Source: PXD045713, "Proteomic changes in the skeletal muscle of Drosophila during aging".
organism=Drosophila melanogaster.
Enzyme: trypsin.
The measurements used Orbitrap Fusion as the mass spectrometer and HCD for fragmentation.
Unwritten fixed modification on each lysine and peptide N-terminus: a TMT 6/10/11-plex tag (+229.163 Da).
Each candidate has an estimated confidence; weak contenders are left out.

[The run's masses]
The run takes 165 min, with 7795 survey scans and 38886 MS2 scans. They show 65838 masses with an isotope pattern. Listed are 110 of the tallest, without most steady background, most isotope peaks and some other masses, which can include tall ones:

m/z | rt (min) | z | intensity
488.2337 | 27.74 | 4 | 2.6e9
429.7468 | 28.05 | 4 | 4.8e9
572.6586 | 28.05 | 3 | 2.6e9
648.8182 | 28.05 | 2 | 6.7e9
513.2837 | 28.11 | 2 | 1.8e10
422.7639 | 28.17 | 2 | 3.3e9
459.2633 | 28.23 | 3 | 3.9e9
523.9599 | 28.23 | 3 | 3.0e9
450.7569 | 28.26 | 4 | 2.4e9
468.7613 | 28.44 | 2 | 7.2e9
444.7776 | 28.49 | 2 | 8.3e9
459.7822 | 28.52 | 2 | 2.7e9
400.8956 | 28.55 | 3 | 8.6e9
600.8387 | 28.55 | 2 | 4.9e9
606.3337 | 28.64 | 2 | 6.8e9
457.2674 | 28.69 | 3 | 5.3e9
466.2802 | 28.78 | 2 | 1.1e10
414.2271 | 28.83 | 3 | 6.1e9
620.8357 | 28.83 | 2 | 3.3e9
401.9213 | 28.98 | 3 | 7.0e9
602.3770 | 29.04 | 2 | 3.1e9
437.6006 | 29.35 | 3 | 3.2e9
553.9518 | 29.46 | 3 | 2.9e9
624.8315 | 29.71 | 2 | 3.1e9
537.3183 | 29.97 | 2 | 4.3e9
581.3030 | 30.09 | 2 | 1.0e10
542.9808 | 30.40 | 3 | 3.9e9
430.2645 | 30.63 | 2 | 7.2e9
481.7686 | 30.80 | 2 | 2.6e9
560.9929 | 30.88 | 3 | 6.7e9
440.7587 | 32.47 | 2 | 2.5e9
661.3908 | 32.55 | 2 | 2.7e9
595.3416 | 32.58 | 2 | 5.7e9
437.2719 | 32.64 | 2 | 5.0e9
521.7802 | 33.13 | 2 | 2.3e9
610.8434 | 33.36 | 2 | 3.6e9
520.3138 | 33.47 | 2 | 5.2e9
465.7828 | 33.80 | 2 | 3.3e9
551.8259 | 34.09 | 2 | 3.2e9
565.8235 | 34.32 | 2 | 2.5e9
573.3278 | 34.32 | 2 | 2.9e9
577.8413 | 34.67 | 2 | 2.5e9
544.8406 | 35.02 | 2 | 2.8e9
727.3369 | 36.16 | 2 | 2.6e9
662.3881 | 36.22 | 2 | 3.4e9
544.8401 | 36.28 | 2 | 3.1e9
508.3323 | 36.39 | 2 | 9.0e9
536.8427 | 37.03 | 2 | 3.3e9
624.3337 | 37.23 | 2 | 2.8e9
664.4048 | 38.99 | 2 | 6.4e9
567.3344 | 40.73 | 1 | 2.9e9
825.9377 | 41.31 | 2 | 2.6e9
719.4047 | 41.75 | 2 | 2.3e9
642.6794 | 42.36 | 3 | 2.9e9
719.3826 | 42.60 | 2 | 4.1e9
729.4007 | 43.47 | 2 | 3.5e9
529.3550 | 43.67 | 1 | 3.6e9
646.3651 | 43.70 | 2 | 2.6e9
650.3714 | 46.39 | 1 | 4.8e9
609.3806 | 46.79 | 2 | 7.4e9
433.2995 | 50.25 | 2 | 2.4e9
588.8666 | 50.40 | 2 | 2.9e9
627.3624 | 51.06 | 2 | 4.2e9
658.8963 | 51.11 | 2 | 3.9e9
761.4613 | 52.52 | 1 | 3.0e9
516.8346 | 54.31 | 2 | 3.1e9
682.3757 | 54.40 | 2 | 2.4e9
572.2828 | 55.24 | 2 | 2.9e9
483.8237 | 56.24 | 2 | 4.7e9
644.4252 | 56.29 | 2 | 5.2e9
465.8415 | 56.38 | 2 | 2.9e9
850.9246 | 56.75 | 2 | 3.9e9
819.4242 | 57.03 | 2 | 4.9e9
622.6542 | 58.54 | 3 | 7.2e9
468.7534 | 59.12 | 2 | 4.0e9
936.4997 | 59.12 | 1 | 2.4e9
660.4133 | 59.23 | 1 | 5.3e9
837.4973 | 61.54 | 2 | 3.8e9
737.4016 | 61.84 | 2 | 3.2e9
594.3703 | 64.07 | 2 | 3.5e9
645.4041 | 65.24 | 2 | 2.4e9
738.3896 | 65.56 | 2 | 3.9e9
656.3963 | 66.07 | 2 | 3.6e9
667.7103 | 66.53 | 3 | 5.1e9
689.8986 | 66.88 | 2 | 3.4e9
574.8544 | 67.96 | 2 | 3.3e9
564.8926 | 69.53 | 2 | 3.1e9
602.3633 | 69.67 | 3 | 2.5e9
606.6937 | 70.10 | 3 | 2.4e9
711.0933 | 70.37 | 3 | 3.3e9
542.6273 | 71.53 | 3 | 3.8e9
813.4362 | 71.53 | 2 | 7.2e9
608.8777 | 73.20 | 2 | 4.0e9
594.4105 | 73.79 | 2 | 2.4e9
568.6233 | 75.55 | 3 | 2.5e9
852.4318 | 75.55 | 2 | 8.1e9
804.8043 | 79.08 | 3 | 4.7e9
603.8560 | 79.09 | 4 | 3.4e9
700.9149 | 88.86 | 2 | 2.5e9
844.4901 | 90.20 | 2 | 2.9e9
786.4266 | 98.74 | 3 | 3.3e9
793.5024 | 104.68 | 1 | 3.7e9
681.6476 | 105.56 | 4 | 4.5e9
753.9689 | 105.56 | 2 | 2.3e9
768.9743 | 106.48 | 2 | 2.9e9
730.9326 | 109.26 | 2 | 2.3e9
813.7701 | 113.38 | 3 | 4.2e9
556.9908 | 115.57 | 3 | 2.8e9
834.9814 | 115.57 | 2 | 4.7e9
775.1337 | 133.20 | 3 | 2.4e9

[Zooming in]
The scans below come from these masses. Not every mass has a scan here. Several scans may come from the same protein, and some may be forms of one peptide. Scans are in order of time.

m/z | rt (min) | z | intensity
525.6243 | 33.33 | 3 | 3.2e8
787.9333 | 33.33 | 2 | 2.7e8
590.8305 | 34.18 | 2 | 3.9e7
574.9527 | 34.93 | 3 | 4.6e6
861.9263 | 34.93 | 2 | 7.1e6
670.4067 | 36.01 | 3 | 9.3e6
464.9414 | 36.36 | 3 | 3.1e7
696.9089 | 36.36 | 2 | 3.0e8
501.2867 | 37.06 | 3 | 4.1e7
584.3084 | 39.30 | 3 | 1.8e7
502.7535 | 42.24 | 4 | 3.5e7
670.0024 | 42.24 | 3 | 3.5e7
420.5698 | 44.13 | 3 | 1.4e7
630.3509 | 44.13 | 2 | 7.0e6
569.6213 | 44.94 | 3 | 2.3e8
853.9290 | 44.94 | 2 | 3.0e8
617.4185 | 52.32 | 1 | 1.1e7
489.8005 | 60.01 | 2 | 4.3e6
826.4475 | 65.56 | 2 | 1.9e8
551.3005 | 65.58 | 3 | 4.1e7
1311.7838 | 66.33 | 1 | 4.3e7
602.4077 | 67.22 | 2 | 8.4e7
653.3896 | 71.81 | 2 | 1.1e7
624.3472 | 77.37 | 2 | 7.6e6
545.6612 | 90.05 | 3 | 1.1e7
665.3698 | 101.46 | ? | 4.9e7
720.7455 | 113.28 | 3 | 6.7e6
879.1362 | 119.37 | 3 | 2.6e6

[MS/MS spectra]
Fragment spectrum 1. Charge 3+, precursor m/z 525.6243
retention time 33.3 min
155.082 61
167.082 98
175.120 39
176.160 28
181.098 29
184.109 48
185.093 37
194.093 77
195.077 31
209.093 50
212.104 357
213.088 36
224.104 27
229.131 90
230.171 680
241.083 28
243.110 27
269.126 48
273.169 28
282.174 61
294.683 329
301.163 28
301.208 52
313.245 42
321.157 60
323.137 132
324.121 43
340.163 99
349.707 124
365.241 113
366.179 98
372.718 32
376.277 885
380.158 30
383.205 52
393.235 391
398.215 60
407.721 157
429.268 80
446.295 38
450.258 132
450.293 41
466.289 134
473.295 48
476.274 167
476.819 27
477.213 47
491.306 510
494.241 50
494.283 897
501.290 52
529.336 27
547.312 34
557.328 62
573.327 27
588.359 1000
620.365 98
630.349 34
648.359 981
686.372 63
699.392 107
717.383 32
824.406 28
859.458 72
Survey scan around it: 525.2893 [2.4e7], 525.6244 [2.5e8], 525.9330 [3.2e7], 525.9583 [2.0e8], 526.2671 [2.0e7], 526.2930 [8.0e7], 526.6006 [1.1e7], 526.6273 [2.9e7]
Sequence: YTPGPNQPDK, 0.99
Ions assigned:
  376.28 y1
  491.31 y2
  588.36 y3
  294.68 y3++
  393.24 b1
  494.28 b2
  648.36 b4
  859.46 b6
  473.30 y2-H2O
  699.39 y4-NH3
  349.71 y4-H2O++
  476.27 b2-H2O
  573.33 b3-H2O
  630.35 b4-H2O
  365.24 a1
  466.29 a2
  620.37 a4
  155.08 int PG
  184.11 int PN-CO
  185.09 int PD-CO
  212.10 int PN
  213.09 int PD
  243.11 int NQ
  269.13 int GPN
  340.16 int PNQ
  366.18 int PGPN
  494.24 int PGPNQ
  230.17 intact tag

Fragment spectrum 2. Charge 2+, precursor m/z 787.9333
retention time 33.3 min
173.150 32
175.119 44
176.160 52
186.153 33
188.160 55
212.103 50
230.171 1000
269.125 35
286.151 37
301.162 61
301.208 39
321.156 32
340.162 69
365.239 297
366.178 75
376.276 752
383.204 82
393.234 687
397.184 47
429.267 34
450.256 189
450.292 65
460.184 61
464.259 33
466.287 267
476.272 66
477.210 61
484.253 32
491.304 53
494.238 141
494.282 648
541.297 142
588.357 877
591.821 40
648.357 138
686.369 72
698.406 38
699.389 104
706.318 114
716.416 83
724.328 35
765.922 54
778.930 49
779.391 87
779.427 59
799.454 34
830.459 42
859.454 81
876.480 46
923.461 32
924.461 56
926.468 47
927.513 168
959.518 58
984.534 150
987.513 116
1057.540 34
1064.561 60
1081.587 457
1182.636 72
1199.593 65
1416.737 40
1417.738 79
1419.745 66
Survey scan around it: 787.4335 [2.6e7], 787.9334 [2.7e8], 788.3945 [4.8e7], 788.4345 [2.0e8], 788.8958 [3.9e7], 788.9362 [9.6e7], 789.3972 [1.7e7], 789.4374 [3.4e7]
Same neutral mass as scan 1, at another charge and at about the same time. Recurring here: scan 1's b1, b2, b4, b6, y1, y2 and y3.
Sequence: YTPGPNQPDK, 0.99
Ions assigned:
  376.28 y1
  491.30 y2
  588.36 y3
  716.42 y4
  830.46 y5
  927.51 y6
  464.26 y6++
  984.53 y7
  1081.59 y8
  541.30 y8++
  1182.64 y9
  591.82 y9++
  393.23 b1
  494.28 b2
  648.36 b4
  859.45 b6
  987.51 b7
  1199.59 b9
  698.41 y4-H2O
  699.39 y4-NH3
  484.25 y7-NH3++
  1064.56 y8-NH3
  476.27 b2-H2O
  365.24 a1
  466.29 a2
  959.52 a7
  778.93 p-H2O++
  779.43 p-NH3++
  212.10 int PN
  269.13 int GPN
  340.16 int PNQ
  366.18 int PGPN
  397.18 int GPNQ
  494.24 int PGPNQ
  230.17 intact tag

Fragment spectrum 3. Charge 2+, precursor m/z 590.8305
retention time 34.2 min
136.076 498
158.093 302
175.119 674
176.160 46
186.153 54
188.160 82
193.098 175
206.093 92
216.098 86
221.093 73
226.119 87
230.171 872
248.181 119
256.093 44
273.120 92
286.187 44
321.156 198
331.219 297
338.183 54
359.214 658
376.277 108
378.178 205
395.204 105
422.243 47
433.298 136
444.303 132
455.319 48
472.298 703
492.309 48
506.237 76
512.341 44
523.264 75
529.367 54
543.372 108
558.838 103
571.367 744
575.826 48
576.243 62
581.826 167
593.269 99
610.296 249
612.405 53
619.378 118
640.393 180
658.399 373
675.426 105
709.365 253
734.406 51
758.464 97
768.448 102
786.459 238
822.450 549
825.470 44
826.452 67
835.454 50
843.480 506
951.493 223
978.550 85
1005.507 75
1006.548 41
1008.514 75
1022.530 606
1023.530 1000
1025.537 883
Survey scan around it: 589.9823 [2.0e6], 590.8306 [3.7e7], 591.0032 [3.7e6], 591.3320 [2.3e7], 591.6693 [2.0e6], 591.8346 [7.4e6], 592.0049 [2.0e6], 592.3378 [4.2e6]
Sequence: ELVSQGYR, 0.99
Ions assigned:
  175.12 y1
  338.18 y2
  395.20 y3
  523.26 y4
  610.30 y5
  709.37 y6
  822.45 y7
  359.21 b1
  472.30 b2
  571.37 b3
  658.40 b4
  786.46 b5
  843.48 b6
  1006.55 b7
  158.09 y1-NH3
  321.16 y2-NH3
  378.18 y3-NH3
  506.24 y4-NH3
  593.27 y5-NH3
  640.39 b4-H2O
  768.45 b5-H2O
  825.47 b6-H2O
  826.45 b6-NH3
  331.22 a1
  444.30 a2
  543.37 a3
  758.46 a5
  978.55 a7
  581.83 p-H2O++
  193.10 int GY-CO
  216.10 int SQ
  221.09 int GY
  273.12 int SQG
  136.08 imm Y
  230.17 intact tag

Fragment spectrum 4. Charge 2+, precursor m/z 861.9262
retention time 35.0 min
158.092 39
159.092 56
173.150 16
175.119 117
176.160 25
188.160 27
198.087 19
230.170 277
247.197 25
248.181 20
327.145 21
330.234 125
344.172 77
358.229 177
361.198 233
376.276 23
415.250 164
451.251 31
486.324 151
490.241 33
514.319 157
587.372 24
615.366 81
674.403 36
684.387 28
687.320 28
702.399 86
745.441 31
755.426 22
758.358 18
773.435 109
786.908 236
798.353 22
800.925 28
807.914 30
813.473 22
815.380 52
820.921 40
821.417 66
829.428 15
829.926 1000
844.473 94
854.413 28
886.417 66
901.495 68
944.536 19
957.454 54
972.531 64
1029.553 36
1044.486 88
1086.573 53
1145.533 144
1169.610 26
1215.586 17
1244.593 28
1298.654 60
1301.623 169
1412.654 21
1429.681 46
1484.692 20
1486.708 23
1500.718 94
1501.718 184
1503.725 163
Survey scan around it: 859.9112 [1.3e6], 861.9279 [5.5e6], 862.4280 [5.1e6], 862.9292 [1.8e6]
Sequence: QGVTSAAGAGGM(ox)EWR, 0.99
Ions assigned:
  175.12 y1
  361.20 y2
  490.24 y3
  358.23 b1
  415.25 b2
  514.32 b3
  615.37 b4
  702.40 b5
  773.44 b6
  844.47 b7
  901.50 b8
  972.53 b9
  1029.55 b10
  1086.57 b11
  158.09 y1-NH3
  344.17 y2-NH3
  687.32 y6-CH4SO
  758.36 y7-CH4SO
  815.38 y8-CH4SO
  886.42 y9-CH4SO
  957.45 y10-CH4SO
  1044.49 y11-CH4SO
  1145.53 y12-CH4SO
  1301.62 y14-CH4SO
  684.39 b5-H2O
  755.43 b6-H2O
  1169.61 b12-CH4SO
  1298.65 b13-CH4SO
  330.23 a1
  486.32 a3
  587.37 a4
  674.40 a5
  745.44 a6
  944.54 a9
  829.93 p-CH4SO++
  159.09 imm W
  230.17 intact tag

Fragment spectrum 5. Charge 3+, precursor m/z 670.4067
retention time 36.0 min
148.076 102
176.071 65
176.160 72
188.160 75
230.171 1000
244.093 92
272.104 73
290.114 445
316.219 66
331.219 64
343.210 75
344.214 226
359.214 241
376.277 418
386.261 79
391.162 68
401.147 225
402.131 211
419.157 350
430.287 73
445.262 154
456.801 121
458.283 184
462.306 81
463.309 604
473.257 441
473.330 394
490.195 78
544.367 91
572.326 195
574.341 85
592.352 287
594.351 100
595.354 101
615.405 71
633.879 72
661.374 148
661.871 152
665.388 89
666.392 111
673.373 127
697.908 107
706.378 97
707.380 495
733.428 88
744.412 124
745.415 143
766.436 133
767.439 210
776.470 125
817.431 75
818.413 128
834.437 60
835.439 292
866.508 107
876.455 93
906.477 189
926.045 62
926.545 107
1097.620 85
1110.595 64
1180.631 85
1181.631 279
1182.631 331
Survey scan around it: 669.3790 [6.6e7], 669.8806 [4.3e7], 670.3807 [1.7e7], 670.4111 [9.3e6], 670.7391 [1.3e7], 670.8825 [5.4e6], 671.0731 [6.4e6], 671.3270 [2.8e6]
Sequence: EVPKPQEQAAPK, 0.99
Ions assigned:
  376.28 y1
  473.33 y2
  544.37 y3
  615.41 y4
  1097.62 y8
  776.47 y10++
  359.21 b1
  458.28 b2
  456.80 b4++
  633.88 b7++
  697.91 b8++
  733.43 b9++
  331.22 a1
  430.29 a2
  230.17 intact tag
Probable co-eluting peptide: NEVTAMSK (2+), giving y2 463.31, b2 473.26, b3 572.33, y3 594.35, y4 665.39, b4 673.37, b5 744.41, y5 766.44

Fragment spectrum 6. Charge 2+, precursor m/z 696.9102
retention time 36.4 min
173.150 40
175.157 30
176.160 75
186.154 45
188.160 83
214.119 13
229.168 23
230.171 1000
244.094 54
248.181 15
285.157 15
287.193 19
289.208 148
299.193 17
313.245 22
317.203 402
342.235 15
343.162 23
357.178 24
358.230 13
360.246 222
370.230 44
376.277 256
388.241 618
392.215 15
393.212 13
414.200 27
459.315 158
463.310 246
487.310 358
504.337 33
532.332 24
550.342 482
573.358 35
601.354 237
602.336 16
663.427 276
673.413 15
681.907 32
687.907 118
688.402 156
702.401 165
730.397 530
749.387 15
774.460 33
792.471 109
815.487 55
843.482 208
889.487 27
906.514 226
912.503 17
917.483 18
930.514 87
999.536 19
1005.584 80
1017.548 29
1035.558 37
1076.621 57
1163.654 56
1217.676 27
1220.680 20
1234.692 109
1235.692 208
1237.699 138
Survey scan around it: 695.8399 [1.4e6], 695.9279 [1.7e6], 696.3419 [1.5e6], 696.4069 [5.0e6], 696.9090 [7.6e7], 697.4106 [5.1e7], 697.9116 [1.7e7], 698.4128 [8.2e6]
Sequence: SAVNEISSK, 0.99
Ions assigned:
  376.28 y1
  463.31 y2
  550.34 y3
  663.43 y4
  792.47 y5
  906.51 y6
  1005.58 y7
  1076.62 y8
  317.20 b1
  388.24 b2
  487.31 b3
  601.35 b4
  730.40 b5
  843.48 b6
  930.51 b7
  1017.55 b8
  532.33 y3-H2O
  774.46 y5-H2O
  889.49 y6-NH3
  370.23 b2-H2O
  912.50 b7-H2O
  999.54 b8-H2O
  289.21 a1
  360.25 a2
  459.32 a3
  573.36 a4
  702.40 a5
  815.49 a6
  687.91 p-H2O++
  688.40 p-NH3++
  214.12 int VN
  244.09 int NE
  285.16 int AVN
  343.16 int VNE
  357.18 int NEI
  414.20 int AVNE
  230.17 intact tag

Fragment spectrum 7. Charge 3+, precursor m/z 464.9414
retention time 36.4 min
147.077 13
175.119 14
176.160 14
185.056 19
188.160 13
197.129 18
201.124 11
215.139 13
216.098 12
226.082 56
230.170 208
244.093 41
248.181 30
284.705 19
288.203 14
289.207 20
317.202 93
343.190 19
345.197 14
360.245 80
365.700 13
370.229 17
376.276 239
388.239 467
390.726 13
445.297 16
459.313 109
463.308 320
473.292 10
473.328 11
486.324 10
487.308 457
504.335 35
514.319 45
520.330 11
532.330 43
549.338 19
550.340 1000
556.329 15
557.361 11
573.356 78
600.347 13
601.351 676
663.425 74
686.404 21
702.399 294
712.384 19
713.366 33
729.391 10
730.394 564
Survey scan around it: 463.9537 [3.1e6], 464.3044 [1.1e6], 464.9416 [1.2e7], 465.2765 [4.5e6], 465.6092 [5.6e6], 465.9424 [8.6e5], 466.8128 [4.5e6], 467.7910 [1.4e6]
Same neutral mass as scan 6, at another charge and at about the same time. Recurring here: scan 6's b2, b3, b4, b5, y1, y2, y3 and y4.
Sequence: SAVNEISSK, 0.99
Ions assigned:
  376.28 y1
  463.31 y2
  550.34 y3
  663.43 y4
  317.20 b1
  388.24 b2
  487.31 b3
  601.35 b4
  730.39 b5
  445.30 y2-H2O
  532.33 y3-H2O
  370.23 b2-H2O
  712.38 b5-H2O
  713.37 b5-NH3
  289.21 a1
  360.25 a2
  459.31 a3
  573.36 a4
  702.40 a5
  201.12 int IS
  216.10 int NE-CO
  226.08 int NE-H2O
  244.09 int NE
  230.17 intact tag

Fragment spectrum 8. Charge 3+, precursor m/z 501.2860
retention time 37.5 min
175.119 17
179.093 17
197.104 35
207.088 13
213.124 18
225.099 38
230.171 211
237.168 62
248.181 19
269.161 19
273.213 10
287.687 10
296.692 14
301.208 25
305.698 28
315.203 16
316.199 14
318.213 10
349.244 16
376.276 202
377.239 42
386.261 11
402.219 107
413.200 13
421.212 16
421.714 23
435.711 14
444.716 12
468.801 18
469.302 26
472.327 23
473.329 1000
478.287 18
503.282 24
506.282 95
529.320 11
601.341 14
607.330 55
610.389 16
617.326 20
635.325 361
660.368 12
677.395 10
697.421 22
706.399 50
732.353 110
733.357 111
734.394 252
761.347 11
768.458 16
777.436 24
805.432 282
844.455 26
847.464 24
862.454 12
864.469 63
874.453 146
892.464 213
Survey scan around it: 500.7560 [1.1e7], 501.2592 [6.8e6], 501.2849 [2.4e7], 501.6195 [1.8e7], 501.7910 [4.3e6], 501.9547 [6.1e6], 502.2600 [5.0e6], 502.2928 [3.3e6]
Sequence: FEEVASHPK, 0.99
Ions assigned:
  376.28 y1
  473.33 y2
  237.17 y2++
  610.39 y3
  305.70 y3++
  697.42 y4
  768.46 y5
  377.24 b1
  506.28 b2
  635.33 b3
  734.39 b4
  805.43 b5
  892.46 b6
  874.45 b6-H2O
  349.24 a1
  478.29 a2
  607.33 a3
  706.40 a4
  777.44 a5
  864.47 a6
  197.10 int SH-CO
  207.09 int SH-H2O
  225.10 int SH
  230.17 intact tag

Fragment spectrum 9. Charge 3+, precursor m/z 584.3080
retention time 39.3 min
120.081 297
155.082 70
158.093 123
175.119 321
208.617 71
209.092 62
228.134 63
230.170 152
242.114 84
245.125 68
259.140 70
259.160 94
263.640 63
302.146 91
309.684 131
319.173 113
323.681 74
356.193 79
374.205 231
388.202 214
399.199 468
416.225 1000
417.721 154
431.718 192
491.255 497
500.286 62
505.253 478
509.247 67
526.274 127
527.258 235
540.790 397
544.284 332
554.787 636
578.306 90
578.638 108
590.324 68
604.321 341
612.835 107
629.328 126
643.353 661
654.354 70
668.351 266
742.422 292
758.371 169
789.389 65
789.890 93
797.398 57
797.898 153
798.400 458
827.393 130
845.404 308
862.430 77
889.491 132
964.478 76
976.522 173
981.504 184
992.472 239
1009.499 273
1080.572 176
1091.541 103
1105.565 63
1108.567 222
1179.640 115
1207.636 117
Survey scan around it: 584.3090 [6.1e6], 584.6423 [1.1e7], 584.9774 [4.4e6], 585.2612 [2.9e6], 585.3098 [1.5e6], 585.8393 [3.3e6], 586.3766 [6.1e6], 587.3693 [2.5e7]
Sequence: MREESFVVQPGSR, 0.99
Ions assigned:
  175.12 y1
  319.17 y3
  416.23 y4
  208.62 y4++
  544.28 y5
  643.35 y6
  742.42 y7
  889.49 y8
  976.52 y9
  1105.57 y10
  259.16 b2++
  323.68 b3++
  388.20 b4++
  862.43 b5
  431.72 b5++
  1009.50 b6
  505.25 b6++
  1108.57 b7
  554.79 b7++
  1207.64 b8
  604.32 b8++
  668.35 b9++
  158.09 y1-NH3
  245.13 y2-NH3
  302.15 y3-NH3
  399.20 y4-NH3
  526.27 y5-H2O
  527.26 y5-NH3
  263.64 y5-H2O++
  500.29 b2-NH3
  629.33 b3-NH3
  758.37 b4-NH3
  845.40 b5-NH3
  992.47 b6-NH3
  1091.54 b7-NH3
  981.50 a6
  1080.57 a7
  1179.64 a8
  578.31 p-H2O+++
  578.64 p-NH3+++
  155.08 int PG
  228.13 int VQ
  242.11 int PGS
  120.08 imm F
  230.17 intact tag

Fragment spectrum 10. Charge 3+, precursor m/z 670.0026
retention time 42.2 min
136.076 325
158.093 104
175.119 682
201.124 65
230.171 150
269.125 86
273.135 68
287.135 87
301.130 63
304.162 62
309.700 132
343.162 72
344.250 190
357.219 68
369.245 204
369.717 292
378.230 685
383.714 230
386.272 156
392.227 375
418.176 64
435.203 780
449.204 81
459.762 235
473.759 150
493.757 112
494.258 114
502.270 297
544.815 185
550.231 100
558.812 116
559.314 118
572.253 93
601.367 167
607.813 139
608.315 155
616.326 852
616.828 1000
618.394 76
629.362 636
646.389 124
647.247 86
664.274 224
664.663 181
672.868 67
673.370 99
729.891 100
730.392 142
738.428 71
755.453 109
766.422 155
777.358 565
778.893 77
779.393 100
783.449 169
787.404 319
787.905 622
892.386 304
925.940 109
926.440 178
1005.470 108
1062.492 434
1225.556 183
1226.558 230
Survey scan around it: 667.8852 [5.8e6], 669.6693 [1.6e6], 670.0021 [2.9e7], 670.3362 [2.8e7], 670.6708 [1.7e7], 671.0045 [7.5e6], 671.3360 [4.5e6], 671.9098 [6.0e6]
Sequence: RPYHYGLDINDMER, 0.99
Ions assigned:
  175.12 y1
  304.16 y2
  435.20 y3
  550.23 y4
  664.27 y5
  777.36 y6
  892.39 y7
  1005.47 y8
  1062.49 y9
  1225.56 y10
  386.27 b1
  646.39 b3
  783.45 b4
  392.23 b4++
  473.76 b5++
  502.27 b6++
  558.81 b7++
  616.33 b8++
  672.87 b9++
  729.89 b10++
  787.40 b11++
  158.09 y1-NH3
  287.14 y2-NH3
  418.18 y3-NH3
  647.25 y5-NH3
  629.36 b3-NH3
  766.42 b4-NH3
  383.71 b4-NH3++
  493.76 b6-NH3++
  607.81 b8-NH3++
  778.89 b11-NH3++
  618.39 a3
  755.45 a4
  273.14 int YH-CO
  301.13 int YH
  343.16 int DIN
  449.20 int YGLD
  136.08 imm Y
  230.17 intact tag
  494.26 b6-NH3++ 13C
  559.31 b7++ 13C
  608.32 b8-NH3++ 13C
  616.83 b8++ 13C
  673.37 b9++ 13C
  730.39 b10++ 13C
  779.39 b11-NH3++ 13C
  1226.56 y10 13C

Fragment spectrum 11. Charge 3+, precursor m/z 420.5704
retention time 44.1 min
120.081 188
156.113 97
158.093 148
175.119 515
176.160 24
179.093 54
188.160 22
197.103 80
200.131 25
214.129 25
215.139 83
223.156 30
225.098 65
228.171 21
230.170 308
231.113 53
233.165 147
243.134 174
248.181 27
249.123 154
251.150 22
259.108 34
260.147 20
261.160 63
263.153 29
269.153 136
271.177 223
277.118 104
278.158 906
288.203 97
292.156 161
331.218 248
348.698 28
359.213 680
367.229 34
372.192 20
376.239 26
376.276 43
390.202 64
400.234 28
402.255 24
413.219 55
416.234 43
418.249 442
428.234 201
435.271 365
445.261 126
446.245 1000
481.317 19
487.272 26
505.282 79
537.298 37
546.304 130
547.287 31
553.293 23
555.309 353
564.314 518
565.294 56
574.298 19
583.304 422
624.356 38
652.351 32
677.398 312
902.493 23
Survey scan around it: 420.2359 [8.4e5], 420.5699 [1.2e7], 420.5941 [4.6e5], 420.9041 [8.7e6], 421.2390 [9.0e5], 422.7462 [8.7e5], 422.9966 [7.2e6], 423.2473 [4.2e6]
Sequence: ESHLEFLR, 0.99
Ions assigned:
  175.12 y1
  288.20 y2
  435.27 y3
  564.31 y4
  677.40 y5
  359.21 b1
  446.25 b2
  583.30 b3
  292.16 b3++
  348.70 b4++
  413.22 b5++
  158.09 y1-NH3
  271.18 y2-NH3
  546.30 y4-H2O
  547.29 y4-NH3
  428.23 b2-H2O
  565.29 b3-H2O
  331.22 a1
  418.25 a2
  555.31 a3
  197.10 int SH-CO
  215.14 int LE-CO
  223.16 int HL-CO
  225.10 int SH
  233.17 int FL-CO
  243.13 int LE
  249.12 int EF-CO
  251.15 int HL
  259.11 int EF-H2O
  261.16 int FL
  277.12 int EF
  372.19 int LEF-H2O
  390.20 int LEF
  120.08 imm F
  230.17 intact tag

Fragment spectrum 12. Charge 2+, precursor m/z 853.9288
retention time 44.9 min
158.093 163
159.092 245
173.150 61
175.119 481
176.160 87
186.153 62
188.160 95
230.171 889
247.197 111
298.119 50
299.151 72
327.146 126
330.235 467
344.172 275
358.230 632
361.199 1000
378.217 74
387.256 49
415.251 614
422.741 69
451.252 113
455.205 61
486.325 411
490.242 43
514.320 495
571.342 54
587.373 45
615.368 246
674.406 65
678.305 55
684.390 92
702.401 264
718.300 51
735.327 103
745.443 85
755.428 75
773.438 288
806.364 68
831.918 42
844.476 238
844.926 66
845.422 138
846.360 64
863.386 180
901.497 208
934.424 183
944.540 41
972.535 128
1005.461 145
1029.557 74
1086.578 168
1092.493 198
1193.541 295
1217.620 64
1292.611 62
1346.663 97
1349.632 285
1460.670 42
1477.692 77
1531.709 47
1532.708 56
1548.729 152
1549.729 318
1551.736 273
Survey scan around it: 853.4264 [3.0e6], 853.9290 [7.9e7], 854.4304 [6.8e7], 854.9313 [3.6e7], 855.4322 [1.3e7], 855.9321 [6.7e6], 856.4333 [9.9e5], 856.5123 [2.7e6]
Relative to scan 4, this peptide measures about 15.99 Da lighter. Shared peaks include that scan's b7, b8, b9, b10, b11, y1, y2 and y3.
Sequence: QGVTSAAGAGGMEWR, 0.99
Ions assigned:
  175.12 y1
  361.20 y2
  490.24 y3
  678.31 y5
  735.33 y6
  806.36 y7
  863.39 y8
  934.42 y9
  1005.46 y10
  1092.49 y11
  1193.54 y12
  1292.61 y13
  1349.63 y14
  358.23 b1
  415.25 b2
  514.32 b3
  615.37 b4
  702.40 b5
  773.44 b6
  844.48 b7
  901.50 b8
  972.54 b9
  1029.56 b10
  1086.58 b11
  1217.62 b12
  1346.66 b13
  158.09 y1-NH3
  344.17 y2-NH3
  718.30 y6-NH3
  846.36 y8-NH3
  684.39 b5-H2O
  755.43 b6-H2O
  330.24 a1
  387.26 a2
  486.33 a3
  587.37 a4
  674.41 a5
  745.44 a6
  944.54 a9
  844.93 p-H2O++
  845.42 p-NH3++
  159.09 imm W
  230.17 intact tag

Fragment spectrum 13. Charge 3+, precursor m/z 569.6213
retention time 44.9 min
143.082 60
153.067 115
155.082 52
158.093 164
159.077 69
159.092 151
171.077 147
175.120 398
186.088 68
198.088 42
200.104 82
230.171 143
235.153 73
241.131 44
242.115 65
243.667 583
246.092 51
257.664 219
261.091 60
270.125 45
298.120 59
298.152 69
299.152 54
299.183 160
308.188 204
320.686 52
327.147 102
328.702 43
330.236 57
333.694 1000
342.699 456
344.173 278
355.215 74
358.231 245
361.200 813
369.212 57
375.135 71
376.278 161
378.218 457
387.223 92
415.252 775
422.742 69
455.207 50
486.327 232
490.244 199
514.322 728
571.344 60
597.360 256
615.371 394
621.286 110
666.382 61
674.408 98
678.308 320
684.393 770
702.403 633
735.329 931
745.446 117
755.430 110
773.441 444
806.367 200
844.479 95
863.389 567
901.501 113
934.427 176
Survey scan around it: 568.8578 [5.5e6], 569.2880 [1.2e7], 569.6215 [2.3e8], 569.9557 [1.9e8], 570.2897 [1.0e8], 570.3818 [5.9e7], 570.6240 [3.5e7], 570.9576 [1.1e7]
The same neutral mass as scan 12, at another charge and at about the same time. Recurring here: that scan's y1, y2, y3, y5, y6, y7, y8 and y9.
Sequence: QGVTSAAGAGGMEWR, 0.99
Ions assigned:
  175.12 y1
  361.20 y2
  490.24 y3
  621.29 y4
  678.31 y5
  735.33 y6
  806.37 y7
  863.39 y8
  934.43 y9
  358.23 b1
  415.25 b2
  514.32 b3
  615.37 b4
  702.40 b5
  773.44 b6
  844.48 b7
  901.50 b8
  158.09 y1-NH3
  344.17 y2-NH3
  597.36 b4-H2O
  684.39 b5-H2O
  755.43 b6-H2O
  330.24 a1
  486.33 a3
  674.41 a5
  745.45 a6
  143.08 int AA
  159.08 int SA
  186.09 int GAG
  200.10 int AAG
  246.09 int GGM
  261.09 int ME
  375.14 int GGME
  159.09 imm W
  230.17 intact tag

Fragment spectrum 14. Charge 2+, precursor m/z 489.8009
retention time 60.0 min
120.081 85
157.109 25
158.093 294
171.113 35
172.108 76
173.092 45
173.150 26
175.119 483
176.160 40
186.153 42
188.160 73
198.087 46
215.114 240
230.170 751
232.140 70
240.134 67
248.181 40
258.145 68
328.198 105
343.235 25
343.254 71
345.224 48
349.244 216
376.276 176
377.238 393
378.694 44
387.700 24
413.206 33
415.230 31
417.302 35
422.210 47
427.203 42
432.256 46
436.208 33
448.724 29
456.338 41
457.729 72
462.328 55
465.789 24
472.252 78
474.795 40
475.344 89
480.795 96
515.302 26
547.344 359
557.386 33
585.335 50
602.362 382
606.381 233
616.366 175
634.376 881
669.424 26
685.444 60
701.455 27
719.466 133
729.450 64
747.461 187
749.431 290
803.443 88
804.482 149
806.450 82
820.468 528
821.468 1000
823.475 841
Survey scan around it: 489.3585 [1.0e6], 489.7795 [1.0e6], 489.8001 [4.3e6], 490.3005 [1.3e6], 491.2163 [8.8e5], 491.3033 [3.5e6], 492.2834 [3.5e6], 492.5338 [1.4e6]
Sequence: FLGSLGR, 0.95
Ions assigned:
  175.12 y1
  232.14 y2
  345.22 y3
  432.26 y4
  602.36 y6
  377.24 b1
  547.34 b3
  634.38 b4
  747.46 b5
  804.48 b6
  157.11 y1-H2O
  158.09 y1-NH3
  215.11 y2-NH3
  328.20 y3-NH3
  415.23 y4-NH3
  472.25 y5-NH3
  585.34 y6-NH3
  616.37 b4-H2O
  729.45 b5-H2O
  349.24 a1
  462.33 a2
  606.38 a4
  719.47 a5
  480.80 p-H2O++
  171.11 int LG
  240.13 int LGS-H2O
  258.15 int LGS
  120.08 imm F
  230.17 intact tag

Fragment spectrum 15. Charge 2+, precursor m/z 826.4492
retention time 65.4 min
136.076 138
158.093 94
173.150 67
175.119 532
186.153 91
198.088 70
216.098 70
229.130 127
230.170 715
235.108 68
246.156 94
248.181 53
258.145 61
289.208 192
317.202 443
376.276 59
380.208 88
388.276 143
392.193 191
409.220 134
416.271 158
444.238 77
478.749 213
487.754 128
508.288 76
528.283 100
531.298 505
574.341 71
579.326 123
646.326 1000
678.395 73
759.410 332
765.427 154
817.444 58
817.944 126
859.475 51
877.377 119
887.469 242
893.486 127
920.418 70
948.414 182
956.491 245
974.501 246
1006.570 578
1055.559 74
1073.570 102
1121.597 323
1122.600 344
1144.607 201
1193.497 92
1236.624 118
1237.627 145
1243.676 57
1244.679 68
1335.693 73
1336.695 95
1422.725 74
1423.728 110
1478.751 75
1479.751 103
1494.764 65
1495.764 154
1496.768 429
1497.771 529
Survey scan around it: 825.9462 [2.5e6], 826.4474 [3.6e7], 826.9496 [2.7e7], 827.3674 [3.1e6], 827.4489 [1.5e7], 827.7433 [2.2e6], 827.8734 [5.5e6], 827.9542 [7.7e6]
Sequence: SVDDLQSVAVYAR, 0.99
Ions assigned:
  175.12 y1
  246.16 y2
  409.22 y3
  508.29 y4
  579.33 y5
  678.40 y6
  765.43 y7
  893.49 y8
  1006.57 y9
  1121.60 y10
  1236.62 y11
  1335.69 y12
  317.20 b1
  416.27 b2
  531.30 b3
  646.33 b4
  759.41 b5
  887.47 b6
  974.50 b7
  1073.57 b8
  1144.61 b9
  1243.68 b10
  158.09 y1-NH3
  229.13 y2-NH3
  392.19 y3-NH3
  956.49 b7-H2O
  1055.56 b8-H2O
  289.21 a1
  388.28 a2
  859.48 a6
  817.44 p-H2O++
  198.09 int QS-H2O
  216.10 int QS
  235.11 int YA
  258.15 int SVA
  136.08 imm Y
  230.17 intact tag
  1122.60 y10 13C
  1237.63 y11 13C
  1244.68 b10 13C
  1336.70 y12 13C

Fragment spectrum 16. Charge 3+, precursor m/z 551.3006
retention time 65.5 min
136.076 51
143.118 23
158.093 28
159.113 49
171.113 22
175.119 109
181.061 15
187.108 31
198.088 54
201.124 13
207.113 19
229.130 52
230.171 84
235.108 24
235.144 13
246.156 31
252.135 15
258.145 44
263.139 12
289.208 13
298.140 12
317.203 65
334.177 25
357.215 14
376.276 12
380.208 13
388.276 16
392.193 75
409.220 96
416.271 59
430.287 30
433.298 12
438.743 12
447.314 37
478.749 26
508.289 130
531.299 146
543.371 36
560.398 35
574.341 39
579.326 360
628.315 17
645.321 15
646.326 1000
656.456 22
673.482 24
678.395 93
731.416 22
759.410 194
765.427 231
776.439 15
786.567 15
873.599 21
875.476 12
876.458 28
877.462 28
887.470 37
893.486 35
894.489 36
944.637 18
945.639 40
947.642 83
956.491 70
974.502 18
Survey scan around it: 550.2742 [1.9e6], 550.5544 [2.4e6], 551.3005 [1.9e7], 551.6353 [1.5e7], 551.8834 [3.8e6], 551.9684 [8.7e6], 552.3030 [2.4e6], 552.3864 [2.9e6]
The same neutral mass as scan 15, at another charge and at about the same time. Shared peaks include that scan's y1, y2, y3, y4, y5, y6, y7 and y8.
Sequence: SVDDLQSVAVYAR, 0.99
Ions assigned:
  175.12 y1
  246.16 y2
  409.22 y3
  508.29 y4
  579.33 y5
  678.40 y6
  765.43 y7
  893.49 y8
  317.20 b1
  416.27 b2
  531.30 b3
  646.33 b4
  759.41 b5
  887.47 b6
  974.50 b7
  158.09 y1-NH3
  229.13 y2-NH3
  392.19 y3-NH3
  875.48 y8-H2O
  876.46 y8-NH3
  628.32 b4-H2O
  956.49 b7-H2O
  289.21 a1
  388.28 a2
  731.42 a5
  143.12 int VA-CO
  159.11 int SV-CO
  171.11 int VA
  187.11 int SV
  207.11 int YA-CO
  235.11 int YA
  235.14 int VY-CO
  258.15 int SVA
  263.14 int VY
  334.18 int AVY
  357.22 int SVAV
  136.08 imm Y
  230.17 intact tag
  877.46 y8-NH3 13C
  894.49 y8 13C

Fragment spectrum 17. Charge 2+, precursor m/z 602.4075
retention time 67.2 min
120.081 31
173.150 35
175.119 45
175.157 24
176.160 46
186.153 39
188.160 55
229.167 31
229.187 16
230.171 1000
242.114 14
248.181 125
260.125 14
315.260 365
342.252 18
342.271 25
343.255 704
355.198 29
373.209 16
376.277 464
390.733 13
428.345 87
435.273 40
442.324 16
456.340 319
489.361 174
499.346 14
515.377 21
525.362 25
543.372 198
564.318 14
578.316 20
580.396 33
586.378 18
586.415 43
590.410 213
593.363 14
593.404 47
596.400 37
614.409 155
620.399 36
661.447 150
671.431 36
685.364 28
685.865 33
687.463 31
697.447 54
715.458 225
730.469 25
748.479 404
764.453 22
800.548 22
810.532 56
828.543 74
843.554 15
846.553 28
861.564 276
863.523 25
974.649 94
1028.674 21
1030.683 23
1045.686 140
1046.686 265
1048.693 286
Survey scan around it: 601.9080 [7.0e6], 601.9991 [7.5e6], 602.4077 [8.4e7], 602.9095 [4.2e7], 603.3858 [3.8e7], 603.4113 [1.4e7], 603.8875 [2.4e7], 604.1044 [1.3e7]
Sequence: LISATIK, 0.99
Ions assigned:
  376.28 y1
  489.36 y2
  590.41 y3
  661.45 y4
  748.48 y5
  861.56 y6
  343.26 b1
  456.34 b2
  543.37 b3
  614.41 b4
  715.46 b5
  828.54 b6
  730.47 y5-H2O
  843.55 y6-H2O
  525.36 b3-H2O
  596.40 b4-H2O
  697.45 b5-H2O
  810.53 b6-H2O
  315.26 a1
  428.35 a2
  515.38 a3
  586.42 a4
  687.46 a5
  800.55 a6
  593.40 p-H2O++
  242.11 int SAT-H2O
  260.13 int SAT
  373.21 int ISAT
  230.17 intact tag

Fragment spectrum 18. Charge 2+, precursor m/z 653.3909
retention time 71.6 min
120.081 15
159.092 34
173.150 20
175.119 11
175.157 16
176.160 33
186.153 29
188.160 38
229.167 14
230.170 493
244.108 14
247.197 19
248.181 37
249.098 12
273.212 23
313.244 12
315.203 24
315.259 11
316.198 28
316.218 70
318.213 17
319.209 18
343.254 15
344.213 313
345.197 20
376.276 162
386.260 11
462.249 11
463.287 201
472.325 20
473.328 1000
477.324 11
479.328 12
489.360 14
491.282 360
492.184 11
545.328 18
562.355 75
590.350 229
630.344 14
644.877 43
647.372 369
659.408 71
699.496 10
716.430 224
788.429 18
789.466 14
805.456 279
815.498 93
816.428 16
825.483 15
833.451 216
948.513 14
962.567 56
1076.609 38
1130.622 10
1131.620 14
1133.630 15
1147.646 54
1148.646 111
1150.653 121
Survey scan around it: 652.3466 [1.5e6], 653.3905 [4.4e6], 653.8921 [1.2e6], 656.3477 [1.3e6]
Sequence: NFVGWPK, 0.99
Ions assigned:
  376.28 y1
  473.33 y2
  659.41 y3
  716.43 y4
  815.50 y5
  962.57 y6
  344.21 b1
  491.28 b2
  590.35 b3
  647.37 b4
  833.45 b5
  630.34 b4-NH3
  816.43 b5-NH3
  316.22 a1
  463.29 a2
  562.36 a3
  805.46 a5
  644.88 p-NH3++
  244.11 int GW
  120.08 imm F
  159.09 imm W
  230.17 intact tag

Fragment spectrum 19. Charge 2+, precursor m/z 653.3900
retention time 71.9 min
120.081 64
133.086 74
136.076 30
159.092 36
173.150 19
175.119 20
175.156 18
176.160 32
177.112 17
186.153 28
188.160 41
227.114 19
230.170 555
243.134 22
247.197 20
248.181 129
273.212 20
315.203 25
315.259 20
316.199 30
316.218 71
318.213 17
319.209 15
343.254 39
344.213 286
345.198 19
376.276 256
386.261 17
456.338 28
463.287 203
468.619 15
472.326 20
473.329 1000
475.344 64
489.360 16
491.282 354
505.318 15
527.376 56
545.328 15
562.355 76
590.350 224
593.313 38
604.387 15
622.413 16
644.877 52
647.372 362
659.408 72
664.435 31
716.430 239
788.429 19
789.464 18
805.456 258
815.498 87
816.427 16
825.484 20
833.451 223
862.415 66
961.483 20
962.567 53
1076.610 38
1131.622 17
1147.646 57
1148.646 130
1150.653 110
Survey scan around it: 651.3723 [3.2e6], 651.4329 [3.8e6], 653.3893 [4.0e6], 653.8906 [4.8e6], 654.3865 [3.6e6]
Same precursor as scan 18 and at about the same time. Shared peaks include scan 18's b4, b5, y1, y2, y3, y4, y5 and y6.
Sequence: NFVGWPK, 0.99
Ions assigned:
  376.28 y1
  473.33 y2
  659.41 y3
  716.43 y4
  815.50 y5
  962.57 y6
  344.21 b1
  491.28 b2
  590.35 b3
  647.37 b4
  833.45 b5
  816.43 b5-NH3
  316.22 a1
  463.29 a2
  562.36 a3
  805.46 a5
  644.88 p-NH3++
  120.08 imm F
  159.09 imm W
  230.17 intact tag

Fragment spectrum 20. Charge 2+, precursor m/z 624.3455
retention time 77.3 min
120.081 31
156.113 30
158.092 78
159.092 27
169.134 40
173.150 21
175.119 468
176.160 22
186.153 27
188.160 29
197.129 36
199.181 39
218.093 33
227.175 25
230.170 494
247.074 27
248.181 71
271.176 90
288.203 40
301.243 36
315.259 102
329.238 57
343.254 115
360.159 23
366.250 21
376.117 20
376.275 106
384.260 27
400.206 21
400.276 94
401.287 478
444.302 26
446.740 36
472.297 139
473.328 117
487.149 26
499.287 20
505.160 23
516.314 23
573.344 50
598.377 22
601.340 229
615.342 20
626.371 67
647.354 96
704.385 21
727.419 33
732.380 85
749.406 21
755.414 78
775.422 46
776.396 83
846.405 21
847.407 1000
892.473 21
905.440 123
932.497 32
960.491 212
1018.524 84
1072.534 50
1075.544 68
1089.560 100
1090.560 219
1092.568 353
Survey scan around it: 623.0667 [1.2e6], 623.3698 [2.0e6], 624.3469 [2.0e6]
Sequence: LEEMDLLR, 0.99
Ions assigned:
  175.12 y1
  288.20 y2
  401.29 y3
  516.31 y4
  647.35 y5
  776.40 y6
  905.44 y7
  343.25 b1
  472.30 b2
  601.34 b3
  732.38 b4
  847.41 b5
  960.49 b6
  158.09 y1-NH3
  271.18 y2-NH3
  384.26 y3-NH3
  499.29 y4-NH3
  315.26 a1
  444.30 a2
  573.34 a3
  704.39 a4
  932.50 a6
  615.34 p-H2O++
  199.18 int LL-CO
  227.18 int LL
  247.07 int MD
  360.16 int MDL
  376.12 int EMD
  505.16 int EEMD
  230.17 intact tag

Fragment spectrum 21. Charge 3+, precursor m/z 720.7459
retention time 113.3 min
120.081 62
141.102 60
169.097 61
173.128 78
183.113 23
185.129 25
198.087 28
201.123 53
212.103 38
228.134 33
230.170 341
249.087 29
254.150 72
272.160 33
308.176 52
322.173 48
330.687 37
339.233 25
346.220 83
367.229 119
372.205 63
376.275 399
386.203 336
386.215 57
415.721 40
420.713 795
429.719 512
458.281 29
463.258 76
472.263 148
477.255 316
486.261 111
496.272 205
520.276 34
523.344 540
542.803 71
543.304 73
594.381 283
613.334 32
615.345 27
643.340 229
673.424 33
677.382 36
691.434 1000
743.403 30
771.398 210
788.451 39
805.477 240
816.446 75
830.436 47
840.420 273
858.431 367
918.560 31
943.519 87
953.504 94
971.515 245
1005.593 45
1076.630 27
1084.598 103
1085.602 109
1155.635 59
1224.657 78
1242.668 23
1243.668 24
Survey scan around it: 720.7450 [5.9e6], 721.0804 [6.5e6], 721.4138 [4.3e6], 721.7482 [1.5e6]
Sequence: HEFQSILASLNPAFK, 0.99
Ions assigned:
  376.28 y1
  523.34 y2
  594.38 y3
  691.43 y4
  346.22 y4++
  805.48 y5
  918.56 y6
  1005.59 y7
  1076.63 y8
  367.23 b1
  496.27 b2
  643.34 b3
  322.17 b3++
  771.40 b4
  386.20 b4++
  858.43 b5
  429.72 b5++
  971.52 b6
  486.26 b6++
  1084.60 b7
  542.80 b7++
  1155.64 b8
  1242.67 b9
  673.42 y4-H2O
  788.45 y5-NH3
  840.42 b5-H2O
  420.71 b5-H2O++
  953.50 b6-H2O
  477.26 b6-H2O++
  1224.66 b9-H2O
  339.23 a1
  615.35 a3
  743.40 a4
  830.44 a5
  943.52 a6
  141.10 int PA-CO
  169.10 int PA
  173.13 int SI-CO
  183.11 int SI-H2O
  185.13 int LA
  201.12 int SI
  212.10 int NP
  228.13 int LN
  254.15 int LAS-H2O
  272.16 int LAS
  120.08 imm F
  230.17 intact tag
  543.30 b7++ 13C
  1085.60 b7 13C
  1243.67 b9 13C

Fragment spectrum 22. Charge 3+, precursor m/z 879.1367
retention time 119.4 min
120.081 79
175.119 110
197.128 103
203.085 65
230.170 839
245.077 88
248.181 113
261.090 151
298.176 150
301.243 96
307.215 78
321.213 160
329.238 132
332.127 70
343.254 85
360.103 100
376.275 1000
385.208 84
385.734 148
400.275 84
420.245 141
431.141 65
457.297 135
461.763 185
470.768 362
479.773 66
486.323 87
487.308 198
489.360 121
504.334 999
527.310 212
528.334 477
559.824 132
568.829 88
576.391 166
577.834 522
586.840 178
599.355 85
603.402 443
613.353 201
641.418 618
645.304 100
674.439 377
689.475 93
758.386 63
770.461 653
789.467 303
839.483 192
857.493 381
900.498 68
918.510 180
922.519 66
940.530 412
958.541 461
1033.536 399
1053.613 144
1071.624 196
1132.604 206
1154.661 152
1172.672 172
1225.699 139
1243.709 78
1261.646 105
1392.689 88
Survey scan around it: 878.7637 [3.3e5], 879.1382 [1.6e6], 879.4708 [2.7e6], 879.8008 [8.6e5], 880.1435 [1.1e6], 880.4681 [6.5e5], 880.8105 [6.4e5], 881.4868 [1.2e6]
Sequence: VQAIESTLTAMEVDEDAVQK, 0.99
Ions assigned:
  376.28 y1
  504.33 y2
  603.40 y3
  674.44 y4
  789.47 y5
  918.51 y6
  1033.54 y7
  1132.60 y8
  1261.65 y9
  1392.69 y10
  329.24 b1
  457.30 b2
  528.33 b3
  641.42 b4
  770.46 b5
  857.49 b6
  958.54 b7
  1071.62 b8
  1172.67 b9
  1243.71 b10
  486.32 y2-H2O
  487.31 y2-NH3
  900.50 y6-H2O
  839.48 b6-H2O
  940.53 b7-H2O
  1053.61 b8-H2O
  1154.66 b9-H2O
  1225.70 b10-H2O
  301.24 a1
  203.09 int AM
  245.08 int DE
  261.09 int ME
  332.13 int AME
  360.10 int DED
  431.14 int DEDA
  230.17 intact tag

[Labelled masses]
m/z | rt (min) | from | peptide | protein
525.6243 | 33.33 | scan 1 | YTPGPNQPDK | Rop
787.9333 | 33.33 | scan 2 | YTPGPNQPDK | Rop
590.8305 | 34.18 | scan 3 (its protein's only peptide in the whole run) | ELVSQGYR | GH19483p (Q9W5W7) (rests on one peptide)
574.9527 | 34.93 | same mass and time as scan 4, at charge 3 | QGVTSAAGAGGM(ox)EWR | Rop
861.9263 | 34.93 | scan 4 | QGVTSAAGAGGM(ox)EWR | Rop
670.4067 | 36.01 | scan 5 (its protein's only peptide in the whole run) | EVPKPQEQAAPK | ens (rests on one peptide)
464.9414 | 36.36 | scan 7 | SAVNEISSK | Cont
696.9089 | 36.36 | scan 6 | SAVNEISSK | Cont
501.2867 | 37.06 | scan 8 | FEEVASHPK | Rlip
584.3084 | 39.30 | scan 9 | MREESFVVQPGSR | PPO2
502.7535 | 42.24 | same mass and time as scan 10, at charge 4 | RPYHYGLDINDMER | Cont
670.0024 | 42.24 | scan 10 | RPYHYGLDINDMER | Cont
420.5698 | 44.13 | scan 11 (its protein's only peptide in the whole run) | ESHLEFLR | Mitochondrial 2-oxodicarboxylate carrier (Q9V3T2) (rests on one peptide)
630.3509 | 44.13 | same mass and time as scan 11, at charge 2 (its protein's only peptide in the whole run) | ESHLEFLR | Mitochondrial 2-oxodicarboxylate carrier (Q9V3T2) (rests on one peptide)
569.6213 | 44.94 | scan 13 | QGVTSAAGAGGMEWR | Rop
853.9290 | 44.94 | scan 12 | QGVTSAAGAGGMEWR | Rop
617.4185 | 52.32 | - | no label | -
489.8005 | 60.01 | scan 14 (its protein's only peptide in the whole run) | FLGSLGR | Rep (rests on one peptide)
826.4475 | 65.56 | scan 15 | SVDDLQSVAVYAR | PPO2
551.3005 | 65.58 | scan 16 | SVDDLQSVAVYAR | PPO2
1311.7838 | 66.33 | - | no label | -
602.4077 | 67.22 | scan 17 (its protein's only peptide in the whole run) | LISATIK | RE53092p (Q32KE4) (rests on one peptide)
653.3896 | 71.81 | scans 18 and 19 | NFVGWPK | Sirt4
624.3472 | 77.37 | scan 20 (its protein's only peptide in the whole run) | LEEMDLLR | ValRS-m (rests on one peptide)
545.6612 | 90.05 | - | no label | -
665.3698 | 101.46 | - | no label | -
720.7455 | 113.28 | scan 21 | HEFQSILASLNPAFK | Sirt4
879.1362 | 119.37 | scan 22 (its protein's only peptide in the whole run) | VQAIESTLTAMEVDEDAVQK | Sym (rests on one peptide)

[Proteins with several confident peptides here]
- Scans 1, 2, 4, 12 and 13: 2 peptides of Protein ROP (Rop, Q07327). These scans cover residues 26-40 and 277-286 of its 597 residues.
- Scans 6, 7 and 10: 2 peptides of Contactin (Cont, Q9VN14). These scans cover residues 344-357 and 927-935 of its 1390 residues.
- Scans 9, 15 and 16: 2 peptides of Phenoloxidase 2 (PPO2, Q9V521). These scans cover residues 104-116 and 163-175 of its 684 residues.
- Scans 18, 19 and 21: 2 peptides of NAD-dependent protein deacylase Sirt4 (Sirt4, Q8IRR5). These scans cover residues 100-106 and 170-184 of its 312 residues.